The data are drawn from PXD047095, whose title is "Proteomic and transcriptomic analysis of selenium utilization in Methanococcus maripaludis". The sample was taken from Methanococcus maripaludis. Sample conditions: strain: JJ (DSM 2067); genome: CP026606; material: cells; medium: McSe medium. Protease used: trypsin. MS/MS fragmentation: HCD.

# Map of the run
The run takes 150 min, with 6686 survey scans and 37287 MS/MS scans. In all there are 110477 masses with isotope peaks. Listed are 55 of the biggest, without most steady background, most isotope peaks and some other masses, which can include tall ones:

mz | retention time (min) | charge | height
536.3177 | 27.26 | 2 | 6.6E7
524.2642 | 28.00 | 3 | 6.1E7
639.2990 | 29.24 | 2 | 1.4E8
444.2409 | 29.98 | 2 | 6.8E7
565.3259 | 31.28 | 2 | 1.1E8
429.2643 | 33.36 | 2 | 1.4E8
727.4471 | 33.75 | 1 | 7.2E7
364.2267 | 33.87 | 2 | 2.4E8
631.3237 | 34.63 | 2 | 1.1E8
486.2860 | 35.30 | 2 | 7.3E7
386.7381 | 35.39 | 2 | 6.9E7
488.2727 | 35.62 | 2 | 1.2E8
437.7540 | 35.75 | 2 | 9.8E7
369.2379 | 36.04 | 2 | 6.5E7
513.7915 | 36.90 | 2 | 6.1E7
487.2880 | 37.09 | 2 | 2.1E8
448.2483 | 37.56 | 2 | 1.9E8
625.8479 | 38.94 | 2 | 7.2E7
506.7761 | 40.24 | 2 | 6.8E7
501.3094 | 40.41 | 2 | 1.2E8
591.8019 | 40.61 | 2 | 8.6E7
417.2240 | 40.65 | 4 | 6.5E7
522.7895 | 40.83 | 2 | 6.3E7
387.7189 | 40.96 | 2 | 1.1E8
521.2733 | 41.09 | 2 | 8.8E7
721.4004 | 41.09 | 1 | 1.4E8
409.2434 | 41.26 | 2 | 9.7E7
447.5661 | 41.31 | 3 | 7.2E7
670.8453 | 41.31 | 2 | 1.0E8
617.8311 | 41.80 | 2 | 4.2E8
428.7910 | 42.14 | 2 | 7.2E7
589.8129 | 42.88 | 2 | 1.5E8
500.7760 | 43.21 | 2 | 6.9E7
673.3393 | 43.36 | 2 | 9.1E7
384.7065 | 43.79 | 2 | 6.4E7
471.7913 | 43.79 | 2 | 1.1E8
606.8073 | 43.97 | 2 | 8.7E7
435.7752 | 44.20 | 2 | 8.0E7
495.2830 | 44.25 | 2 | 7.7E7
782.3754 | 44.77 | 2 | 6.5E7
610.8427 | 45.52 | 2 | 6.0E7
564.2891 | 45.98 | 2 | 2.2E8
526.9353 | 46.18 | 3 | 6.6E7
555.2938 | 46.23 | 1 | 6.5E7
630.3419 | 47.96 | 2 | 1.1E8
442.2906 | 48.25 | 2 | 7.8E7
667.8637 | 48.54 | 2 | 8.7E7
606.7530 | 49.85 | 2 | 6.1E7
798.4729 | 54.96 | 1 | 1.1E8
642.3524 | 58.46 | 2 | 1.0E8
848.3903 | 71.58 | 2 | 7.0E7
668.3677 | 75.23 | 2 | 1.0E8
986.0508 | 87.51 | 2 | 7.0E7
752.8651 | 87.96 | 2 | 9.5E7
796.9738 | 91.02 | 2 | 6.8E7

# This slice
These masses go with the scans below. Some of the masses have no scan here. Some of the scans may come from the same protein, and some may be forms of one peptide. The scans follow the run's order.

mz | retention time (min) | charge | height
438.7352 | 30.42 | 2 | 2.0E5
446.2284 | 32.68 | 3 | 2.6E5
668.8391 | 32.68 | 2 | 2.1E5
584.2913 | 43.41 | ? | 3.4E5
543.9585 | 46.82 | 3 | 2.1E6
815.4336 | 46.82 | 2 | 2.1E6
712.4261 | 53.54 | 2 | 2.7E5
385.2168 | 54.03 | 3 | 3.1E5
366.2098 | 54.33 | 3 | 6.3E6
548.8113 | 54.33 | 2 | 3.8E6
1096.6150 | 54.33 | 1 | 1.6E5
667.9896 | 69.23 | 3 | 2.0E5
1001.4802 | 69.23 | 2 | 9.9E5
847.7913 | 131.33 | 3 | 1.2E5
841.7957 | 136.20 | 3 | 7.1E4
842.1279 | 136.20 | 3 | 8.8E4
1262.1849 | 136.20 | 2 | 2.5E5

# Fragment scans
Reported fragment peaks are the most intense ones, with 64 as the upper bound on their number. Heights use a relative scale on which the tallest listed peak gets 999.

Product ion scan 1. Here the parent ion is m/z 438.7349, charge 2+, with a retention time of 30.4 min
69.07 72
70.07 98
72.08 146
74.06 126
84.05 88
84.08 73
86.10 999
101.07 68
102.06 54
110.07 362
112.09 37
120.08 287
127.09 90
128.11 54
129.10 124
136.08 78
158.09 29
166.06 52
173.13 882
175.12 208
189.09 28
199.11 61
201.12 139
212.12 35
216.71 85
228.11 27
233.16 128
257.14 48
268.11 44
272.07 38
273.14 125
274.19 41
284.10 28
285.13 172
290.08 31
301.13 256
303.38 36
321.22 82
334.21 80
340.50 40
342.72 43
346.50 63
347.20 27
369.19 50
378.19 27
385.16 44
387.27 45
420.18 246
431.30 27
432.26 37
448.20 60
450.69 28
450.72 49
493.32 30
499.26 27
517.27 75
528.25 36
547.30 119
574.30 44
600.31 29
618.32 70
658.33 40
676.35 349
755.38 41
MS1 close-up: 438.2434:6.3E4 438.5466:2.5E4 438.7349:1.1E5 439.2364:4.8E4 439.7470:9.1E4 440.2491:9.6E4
What it could be: {"TVEC[Carbamidomethyl]IVR": 0.99}
From: tRNA (Adenine57-N1/adenine58-N1)-methyltransferase (HNP85_001087, A0A7J9RY42)
Assigned peaks:
175.12	y1
274.19	y2
387.27	y3
547.30	y4
676.35	y5
201.12	b2
158.09	y1-NH3
658.33	y5-H2O
74.06	a1
173.13	a2
272.07	internal EC[Carbamidomethyl]-H2O
290.08	internal EC[Carbamidomethyl]
72.08	immonium V
84.05	immonium E-H2O
86.10	immonium L/I
102.06	immonium E
112.09	immonium R-NH3

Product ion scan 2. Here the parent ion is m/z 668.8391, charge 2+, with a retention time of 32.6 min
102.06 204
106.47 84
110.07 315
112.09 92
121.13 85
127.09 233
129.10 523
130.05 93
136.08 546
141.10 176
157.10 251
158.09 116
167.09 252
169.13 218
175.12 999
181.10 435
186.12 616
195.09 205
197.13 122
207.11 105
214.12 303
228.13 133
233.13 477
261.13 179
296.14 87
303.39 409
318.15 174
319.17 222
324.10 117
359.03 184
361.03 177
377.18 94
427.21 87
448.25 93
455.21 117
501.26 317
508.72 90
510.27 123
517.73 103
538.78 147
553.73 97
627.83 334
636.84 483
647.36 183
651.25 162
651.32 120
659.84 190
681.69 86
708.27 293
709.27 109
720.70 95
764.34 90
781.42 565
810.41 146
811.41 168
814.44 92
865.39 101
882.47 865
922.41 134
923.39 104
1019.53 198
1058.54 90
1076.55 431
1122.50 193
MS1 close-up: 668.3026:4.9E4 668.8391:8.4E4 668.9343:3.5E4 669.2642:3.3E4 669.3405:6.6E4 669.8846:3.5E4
What it could be: {"M[Oxidation]IGHTGYITTAR": 0.99}
From: tRNA (Adenine57-N1/adenine58-N1)-methyltransferase (HNP85_001087, A0A7J9RY42)
Assigned peaks:
175.12	y1
448.25	y4
781.42	y7
882.47	y8
1019.53	y9
510.27	y9++
1076.55	y10
538.78	y10++
261.13	b2
318.15	b3
455.21	b4
158.09	y1-NH3
501.26	y9-H2O++
1058.54	y10-H2O
197.13	b2-CH4SO
233.13	a2
427.21	a4
636.84	precursor-CH4SO++
659.84	precursor-H2O++
167.09	internal GH-CO
195.09	internal GH
296.14	internal GHT
110.07	immonium H
112.09	immonium R-NH3
136.08	immonium Y

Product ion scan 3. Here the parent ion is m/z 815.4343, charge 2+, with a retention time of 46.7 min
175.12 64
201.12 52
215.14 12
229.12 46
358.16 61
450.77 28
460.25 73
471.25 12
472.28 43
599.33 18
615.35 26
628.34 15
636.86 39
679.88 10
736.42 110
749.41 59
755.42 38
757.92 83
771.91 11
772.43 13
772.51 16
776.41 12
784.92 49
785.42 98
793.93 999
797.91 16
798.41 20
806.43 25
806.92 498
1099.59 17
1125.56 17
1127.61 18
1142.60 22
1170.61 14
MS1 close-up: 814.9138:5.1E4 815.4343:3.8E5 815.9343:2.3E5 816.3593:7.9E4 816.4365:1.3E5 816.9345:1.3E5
What it could be: {"DIEISEK[Carbamyl]GVRPSTR": 0.85}
From: tRNA (Adenine57-N1/adenine58-N1)-methyltransferase (HNP85_001087, A0A7J9RY42)
Assigned peaks:
175.12	y1
460.25	y4
472.28	y8++
636.86	y11++
757.92	y13++
229.12	b2
358.16	b3
471.25	b4
1170.61	b10
599.33	y5-NH3
755.42	y7-NH3
1142.60	y10-NH3
628.34	y11-NH3++
749.41	y13-NH3++
201.12	a2
806.43	precursor-H2O++
806.92	precursor-NH3++

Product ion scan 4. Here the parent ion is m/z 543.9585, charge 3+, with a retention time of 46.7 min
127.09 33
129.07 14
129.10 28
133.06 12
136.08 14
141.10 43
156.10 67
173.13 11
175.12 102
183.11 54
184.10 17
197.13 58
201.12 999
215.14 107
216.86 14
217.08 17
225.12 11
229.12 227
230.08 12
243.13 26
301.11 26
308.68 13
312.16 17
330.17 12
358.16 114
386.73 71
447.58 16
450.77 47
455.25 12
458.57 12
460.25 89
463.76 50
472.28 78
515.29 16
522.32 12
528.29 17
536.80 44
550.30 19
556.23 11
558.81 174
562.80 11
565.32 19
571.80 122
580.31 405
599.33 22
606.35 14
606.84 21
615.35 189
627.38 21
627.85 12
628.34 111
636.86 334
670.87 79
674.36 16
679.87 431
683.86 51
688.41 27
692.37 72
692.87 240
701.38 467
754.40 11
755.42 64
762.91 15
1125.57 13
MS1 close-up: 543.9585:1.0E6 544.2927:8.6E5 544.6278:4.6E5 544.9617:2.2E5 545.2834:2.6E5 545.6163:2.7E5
Same neutral mass as scan 3, at another charge and at about the same time. Recurring here: scan 3's b2, b3, y1, y4, y8++ and y11++.
What it could be: {"DIEISEK[Carbamyl]GVRPSTR": 0.90}
From: tRNA (Adenine57-N1/adenine58-N1)-methyltransferase (HNP85_001087, A0A7J9RY42)
Assigned peaks:
175.12	y1
460.25	y4
308.68	y5++
386.73	y7++
472.28	y8++
536.80	y9++
580.31	y10++
636.86	y11++
701.38	y12++
229.12	b2
358.16	b3
599.33	y5-NH3
755.42	y7-NH3
463.76	y8-NH3++
528.29	y9-NH3++
571.80	y10-NH3++
627.85	y11-H2O++
628.34	y11-NH3++
692.37	y12-H2O++
692.87	y12-NH3++
201.12	a2
330.17	a3
215.14	internal IE-CO
217.08	internal SE
225.12	internal IE-H2O
243.13	internal IE

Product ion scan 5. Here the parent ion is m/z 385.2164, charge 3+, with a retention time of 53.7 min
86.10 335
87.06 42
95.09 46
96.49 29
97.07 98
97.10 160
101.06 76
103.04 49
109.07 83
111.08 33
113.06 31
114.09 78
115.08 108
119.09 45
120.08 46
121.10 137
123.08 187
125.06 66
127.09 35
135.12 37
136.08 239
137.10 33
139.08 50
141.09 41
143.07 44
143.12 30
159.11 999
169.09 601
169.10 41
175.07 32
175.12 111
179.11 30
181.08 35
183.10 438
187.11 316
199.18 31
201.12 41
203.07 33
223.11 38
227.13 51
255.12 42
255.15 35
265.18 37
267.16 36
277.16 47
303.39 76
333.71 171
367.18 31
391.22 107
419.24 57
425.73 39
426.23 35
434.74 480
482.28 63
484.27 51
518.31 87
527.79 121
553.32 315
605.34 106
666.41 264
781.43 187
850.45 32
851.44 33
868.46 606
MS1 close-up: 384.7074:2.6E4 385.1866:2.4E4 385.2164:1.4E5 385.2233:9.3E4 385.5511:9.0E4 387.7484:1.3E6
What it could be: {"VSVSDIAH[Carbamidomethyl]IR": 0.75}
From: 2-oxoglutarate oxidoreductase subunit KorB (korB_3, A0A2L1CC58), if the peptide is right
Assigned peaks:
175.12	y1
482.28	y3
553.32	y4
277.16	y4++
666.41	y5
333.71	y5++
781.43	y6
391.22	y6++
868.46	y7
434.74	y7++
484.27	y8++
527.79	y9++
187.11	b2
850.45	y7-H2O
851.44	y7-NH3
425.73	y7-H2O++
426.23	y7-NH3++
169.10	b2-H2O
159.11	a2
175.07	internal SD-CO
203.07	internal SD
86.10	immonium L/I

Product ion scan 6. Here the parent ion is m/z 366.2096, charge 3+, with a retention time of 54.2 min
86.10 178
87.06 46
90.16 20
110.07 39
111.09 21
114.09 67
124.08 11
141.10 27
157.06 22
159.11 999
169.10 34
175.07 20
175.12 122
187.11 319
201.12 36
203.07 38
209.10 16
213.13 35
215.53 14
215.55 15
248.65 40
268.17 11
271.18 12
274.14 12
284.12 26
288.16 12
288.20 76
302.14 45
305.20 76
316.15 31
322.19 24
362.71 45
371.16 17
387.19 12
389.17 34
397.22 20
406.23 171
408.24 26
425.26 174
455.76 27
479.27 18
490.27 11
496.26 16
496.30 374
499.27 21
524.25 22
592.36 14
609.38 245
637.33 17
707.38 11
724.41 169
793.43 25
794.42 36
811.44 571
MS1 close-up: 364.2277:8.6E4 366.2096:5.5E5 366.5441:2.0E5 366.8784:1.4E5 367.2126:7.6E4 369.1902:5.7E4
What it could be: {"VSVSDIAHIR": 0.99}
From: 2-oxoglutarate oxidoreductase subunit KorB (korB_3, A0A2L1CC58)
Assigned peaks:
175.12	y1
288.20	y2
425.26	y3
213.13	y3++
496.30	y4
248.65	y4++
609.38	y5
305.20	y5++
724.41	y6
362.71	y6++
811.44	y7
406.23	y7++
455.76	y8++
499.27	y9++
187.11	b2
271.18	y2-NH3
408.24	y3-NH3
479.27	y4-NH3
592.36	y5-NH3
707.38	y6-NH3
793.43	y7-H2O
794.42	y7-NH3
397.22	y7-H2O++
490.27	y9-H2O++
169.10	b2-H2O
268.17	b3-H2O
159.11	a2
175.07	internal SD-CO
203.07	internal SD
209.10	internal AH
274.14	internal SVS
284.12	internal VSD-H2O
302.14	internal VSD
316.15	internal SDI
322.19	internal IAH
387.19	internal SDIA
389.17	internal SVSD
86.10	immonium L/I
110.07	immonium H

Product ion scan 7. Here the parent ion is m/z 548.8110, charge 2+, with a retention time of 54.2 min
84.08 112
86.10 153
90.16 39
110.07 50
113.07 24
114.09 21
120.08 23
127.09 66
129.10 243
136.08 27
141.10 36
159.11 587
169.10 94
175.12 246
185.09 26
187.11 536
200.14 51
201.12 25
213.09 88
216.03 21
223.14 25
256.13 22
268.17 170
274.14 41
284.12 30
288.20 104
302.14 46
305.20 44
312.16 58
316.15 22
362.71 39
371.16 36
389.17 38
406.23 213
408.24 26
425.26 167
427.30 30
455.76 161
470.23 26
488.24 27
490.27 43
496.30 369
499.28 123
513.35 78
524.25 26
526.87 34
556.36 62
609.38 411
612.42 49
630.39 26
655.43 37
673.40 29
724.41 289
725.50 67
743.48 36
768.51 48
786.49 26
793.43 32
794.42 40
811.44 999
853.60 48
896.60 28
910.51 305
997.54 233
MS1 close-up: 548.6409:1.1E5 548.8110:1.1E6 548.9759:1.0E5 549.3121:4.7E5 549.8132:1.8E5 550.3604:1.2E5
The same neutral mass as scan 6, at another charge and at about the same time. The peaks in common include that scan's y5, y5++, y6, y6++, y7, y7++, y8++ and y9++.
What it could be: {"VSVSDIAHIR": 0.99}
From: 2-oxoglutarate oxidoreductase subunit KorB (korB_3, A0A2L1CC58)
Assigned peaks:
175.12	y1
288.20	y2
425.26	y3
496.30	y4
609.38	y5
305.20	y5++
724.41	y6
362.71	y6++
811.44	y7
406.23	y7++
910.51	y8
455.76	y8++
997.54	y9
499.28	y9++
187.11	b2
488.24	b5
408.24	y3-NH3
793.43	y7-H2O
794.42	y7-NH3
490.27	y9-H2O++
169.10	b2-H2O
268.17	b3-H2O
470.23	b5-H2O
159.11	a2
256.13	internal SVS-H2O
274.14	internal SVS
284.12	internal VSD-H2O
302.14	internal VSD
316.15	internal SDI
389.17	internal SVSD
86.10	immonium L/I
110.07	immonium H

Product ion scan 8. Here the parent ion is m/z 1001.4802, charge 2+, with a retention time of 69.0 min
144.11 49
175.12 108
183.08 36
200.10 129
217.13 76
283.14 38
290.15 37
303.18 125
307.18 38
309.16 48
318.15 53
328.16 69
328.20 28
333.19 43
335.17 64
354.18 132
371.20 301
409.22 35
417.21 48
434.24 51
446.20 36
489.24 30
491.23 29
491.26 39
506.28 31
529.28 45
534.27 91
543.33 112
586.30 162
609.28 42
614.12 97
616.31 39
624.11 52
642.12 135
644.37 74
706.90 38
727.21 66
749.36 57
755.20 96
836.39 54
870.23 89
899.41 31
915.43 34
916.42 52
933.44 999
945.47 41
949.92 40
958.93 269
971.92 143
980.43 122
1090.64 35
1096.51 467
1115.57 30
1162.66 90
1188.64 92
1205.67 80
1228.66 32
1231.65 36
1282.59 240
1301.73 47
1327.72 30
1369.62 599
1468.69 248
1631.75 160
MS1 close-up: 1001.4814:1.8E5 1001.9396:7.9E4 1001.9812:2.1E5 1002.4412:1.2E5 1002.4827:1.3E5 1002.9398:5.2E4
What it could be: {"AQK[Carbamyl]YVSWYPSYGPEQR": 0.90}
From: 2-oxoglutarate oxidoreductase subunit KorB (korB_3, A0A2L1CC58)
Assigned peaks:
175.12	y1
303.18	y2
529.28	y4
586.30	y5
749.36	y6
836.39	y7
933.44	y8
1096.51	y9
1282.59	y10
1369.62	y11
1468.69	y12
1631.75	y13
200.10	b2
371.20	b3
534.27	b4
915.43	y8-H2O
916.42	y8-NH3
183.08	b2-NH3
354.18	b3-NH3
616.31	b5-NH3
506.28	a4
307.18	internal K[Carbamyl]Y-CO
318.15	internal YGP
335.17	internal K[Carbamyl]Y
434.24	internal K[Carbamyl]YV

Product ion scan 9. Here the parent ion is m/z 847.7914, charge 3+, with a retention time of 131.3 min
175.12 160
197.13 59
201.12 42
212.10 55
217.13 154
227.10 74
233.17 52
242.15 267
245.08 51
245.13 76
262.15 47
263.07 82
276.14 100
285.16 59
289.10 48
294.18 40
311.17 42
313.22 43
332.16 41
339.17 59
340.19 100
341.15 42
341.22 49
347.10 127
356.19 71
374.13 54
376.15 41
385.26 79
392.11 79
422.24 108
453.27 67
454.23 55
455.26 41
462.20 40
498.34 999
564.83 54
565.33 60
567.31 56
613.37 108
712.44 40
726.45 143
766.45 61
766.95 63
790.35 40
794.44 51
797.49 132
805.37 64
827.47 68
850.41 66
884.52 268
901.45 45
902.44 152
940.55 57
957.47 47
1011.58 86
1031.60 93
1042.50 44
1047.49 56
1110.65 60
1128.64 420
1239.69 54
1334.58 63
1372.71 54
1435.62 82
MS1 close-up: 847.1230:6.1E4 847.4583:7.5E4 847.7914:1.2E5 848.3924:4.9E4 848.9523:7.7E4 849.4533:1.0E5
What it could be: {"GLAVNPEILLM[Oxidation]DEPFSALDPLIR as its M+2 isotope": 0.99}
From: Glycine betaine/proline transport system ATP-binding protein (HNP85_000567, A0A8T4CL50)
Assigned peaks:
175.12	y1
498.34	y4
613.37	y5
726.45	y6
797.49	y7
884.52	y8
1031.60	y9
1128.64	y10
564.83	y10++
1372.71	y12
242.15	b3
341.22	b4
455.26	b5
794.44	b8
313.22	a4
766.45	a8
212.10	internal NP
217.13	internal PF-CO
227.10	internal PE
245.08	internal DE
245.13	internal PF
263.07	internal M[Oxidation]D
285.16	internal AVN
311.17	internal VNP
332.16	internal PFS
340.19	internal PEI
341.15	internal NPE
376.15	internal LM[Oxidation]D
392.11	internal M[Oxidation]DE
453.27	internal PEIL
454.23	internal NPEI
565.33	y10++ iso1

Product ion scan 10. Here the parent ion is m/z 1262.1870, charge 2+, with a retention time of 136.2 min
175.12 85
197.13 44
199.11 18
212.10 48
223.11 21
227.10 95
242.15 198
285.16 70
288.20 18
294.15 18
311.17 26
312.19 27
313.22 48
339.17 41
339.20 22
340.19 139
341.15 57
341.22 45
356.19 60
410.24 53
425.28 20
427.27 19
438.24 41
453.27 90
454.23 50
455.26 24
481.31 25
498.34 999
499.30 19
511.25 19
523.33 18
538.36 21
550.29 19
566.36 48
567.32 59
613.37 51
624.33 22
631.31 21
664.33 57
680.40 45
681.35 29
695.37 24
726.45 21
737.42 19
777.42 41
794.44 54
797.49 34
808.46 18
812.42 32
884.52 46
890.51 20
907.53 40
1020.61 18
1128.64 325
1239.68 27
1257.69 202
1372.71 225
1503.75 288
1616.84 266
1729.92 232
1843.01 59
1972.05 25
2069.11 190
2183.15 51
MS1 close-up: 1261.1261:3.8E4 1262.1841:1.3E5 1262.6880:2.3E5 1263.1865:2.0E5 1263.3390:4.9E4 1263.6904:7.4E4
What it could be: {"GLAVNPEILLMDEPFSALDPLIR": 0.99}
From: Glycine betaine/proline transport system ATP-binding protein (HNP85_000567, A0A8T4CL50)
Assigned peaks:
175.12	y1
288.20	y2
498.34	y4
613.37	y5
726.45	y6
797.49	y7
884.52	y8
1128.64	y10
1257.69	y11
1372.71	y12
1503.75	y13
1616.84	y14
1729.92	y15
1843.01	y16
1972.05	y17
2069.11	y18
2183.15	y19
242.15	b3
341.22	b4
455.26	b5
681.35	b7
794.44	b8
907.53	b9
1020.61	b10
481.31	y4-NH3
1239.68	y11-H2O
438.24	b5-NH3
664.33	b7-NH3
777.42	b8-NH3
890.51	b9-NH3
313.22	a4
427.27	a5
199.11	internal PE-CO
212.10	internal NP
227.10	internal PE
285.16	internal AVN
311.17	internal VNP
340.19	internal PEI
341.15	internal NPE
453.27	internal PEIL
454.23	internal NPEI
566.36	internal PEILL
631.31	internal PFSALD

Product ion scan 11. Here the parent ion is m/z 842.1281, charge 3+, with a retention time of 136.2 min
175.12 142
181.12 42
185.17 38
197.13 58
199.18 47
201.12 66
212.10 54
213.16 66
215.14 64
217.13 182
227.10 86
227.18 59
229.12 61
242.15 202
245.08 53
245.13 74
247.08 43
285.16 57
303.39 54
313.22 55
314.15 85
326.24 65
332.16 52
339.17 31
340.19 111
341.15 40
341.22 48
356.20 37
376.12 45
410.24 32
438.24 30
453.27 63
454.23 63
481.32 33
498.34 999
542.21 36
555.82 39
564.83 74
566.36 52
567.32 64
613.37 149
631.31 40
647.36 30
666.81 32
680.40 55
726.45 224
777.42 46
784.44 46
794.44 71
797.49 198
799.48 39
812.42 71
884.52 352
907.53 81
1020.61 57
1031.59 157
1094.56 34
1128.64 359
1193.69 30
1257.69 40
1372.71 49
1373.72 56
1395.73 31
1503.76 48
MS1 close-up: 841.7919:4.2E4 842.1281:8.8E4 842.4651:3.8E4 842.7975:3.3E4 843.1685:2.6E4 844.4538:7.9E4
What it could be: {"GLAVNPEILLMDEPFSALDPLIR as its M+1 isotope": 0.99}
From: Glycine betaine/proline transport system ATP-binding protein (HNP85_000567, A0A8T4CL50)
Assigned peaks:
175.12	y1
498.34	y4
613.37	y5
726.45	y6
797.49	y7
884.52	y8
1031.59	y9
1128.64	y10
564.83	y10++
1257.69	y11
1372.71	y12
1503.76	y13
242.15	b3
341.22	b4
794.44	b8
907.53	b9
1020.61	b10
1395.73	b13
481.32	y4-NH3
555.82	y10-H2O++
438.24	b5-NH3
777.42	b8-NH3
313.22	a4
199.18	internal IL-CO
201.12	internal LD-CO
212.10	internal NP
217.13	internal PF-CO
227.10	internal PE
227.18	internal IL
229.12	internal LD
245.08	internal DE
245.13	internal PF
247.08	internal MD
285.16	internal AVN
314.15	internal PFS-H2O
332.16	internal PFS
340.19	internal PEI
341.15	internal NPE
376.12	internal MDE
453.27	internal PEIL
454.23	internal NPEI
566.36	internal PEILL
631.31	internal PFSALD
1373.72	y12 iso1

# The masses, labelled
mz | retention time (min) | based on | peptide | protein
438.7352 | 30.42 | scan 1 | TVEC[Carbamidomethyl]IVR | tRNA (Adenine57-N1/adenine58-N1)-methyltransferase (A0A7J9RY42)
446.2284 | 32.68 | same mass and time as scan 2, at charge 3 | M[Oxidation]IGHTGYITTAR | tRNA (Adenine57-N1/adenine58-N1)-methyltransferase (A0A7J9RY42)
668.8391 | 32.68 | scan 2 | M[Oxidation]IGHTGYITTAR | tRNA (Adenine57-N1/adenine58-N1)-methyltransferase (A0A7J9RY42)
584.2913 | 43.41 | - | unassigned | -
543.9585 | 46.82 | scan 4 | DIEISEK[Carbamyl]GVRPSTR | tRNA (Adenine57-N1/adenine58-N1)-methyltransferase (A0A7J9RY42)
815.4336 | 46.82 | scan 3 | DIEISEK[Carbamyl]GVRPSTR | tRNA (Adenine57-N1/adenine58-N1)-methyltransferase (A0A7J9RY42)
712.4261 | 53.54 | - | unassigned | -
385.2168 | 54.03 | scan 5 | VSVSDIAH[Carbamidomethyl]IR (uncertain) | 2-oxoglutarate oxidoreductase subunit KorB (A0A2L1CC58), if the peptide is right
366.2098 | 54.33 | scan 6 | VSVSDIAHIR | 2-oxoglutarate oxidoreductase subunit KorB (A0A2L1CC58)
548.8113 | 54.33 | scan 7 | VSVSDIAHIR | 2-oxoglutarate oxidoreductase subunit KorB (A0A2L1CC58)
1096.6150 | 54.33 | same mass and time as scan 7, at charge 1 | VSVSDIAHIR | 2-oxoglutarate oxidoreductase subunit KorB (A0A2L1CC58)
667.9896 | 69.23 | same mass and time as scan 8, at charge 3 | AQK[Carbamyl]YVSWYPSYGPEQR | 2-oxoglutarate oxidoreductase subunit KorB (A0A2L1CC58)
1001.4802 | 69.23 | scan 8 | AQK[Carbamyl]YVSWYPSYGPEQR | 2-oxoglutarate oxidoreductase subunit KorB (A0A2L1CC58)
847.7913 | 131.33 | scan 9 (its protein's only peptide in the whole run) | GLAVNPEILLM[Oxidation]DEPFSALDPLIR as its M+2 isotope | Glycine betaine/proline transport system ATP-binding protein (A0A8T4CL50) (rests on one peptide)
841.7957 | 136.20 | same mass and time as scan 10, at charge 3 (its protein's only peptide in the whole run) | GLAVNPEILLMDEPFSALDPLIR | Glycine betaine/proline transport system ATP-binding protein (A0A8T4CL50) (rests on one peptide)
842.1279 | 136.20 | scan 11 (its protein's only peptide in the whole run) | GLAVNPEILLMDEPFSALDPLIR as its M+1 isotope | Glycine betaine/proline transport system ATP-binding protein (A0A8T4CL50) (rests on one peptide)
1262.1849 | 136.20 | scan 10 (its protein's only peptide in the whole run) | GLAVNPEILLMDEPFSALDPLIR | Glycine betaine/proline transport system ATP-binding protein (A0A8T4CL50) (rests on one peptide)

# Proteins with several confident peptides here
- Scans 1, 2, 3 and 4: 3 peptides of tRNA (Adenine57-N1/adenine58-N1)-methyltransferase (HNP85_001087, A0A7J9RY42). These scans cover residues 236-268 of its 293 residues.
- Scans 6, 7 and 8: 2 peptides of 2-oxoglutarate oxidoreductase subunit KorB (korB_3, A0A2L1CC58). These scans cover residues 190-199 and 326-341 of its 479 residues. Scan 5 may belong here too.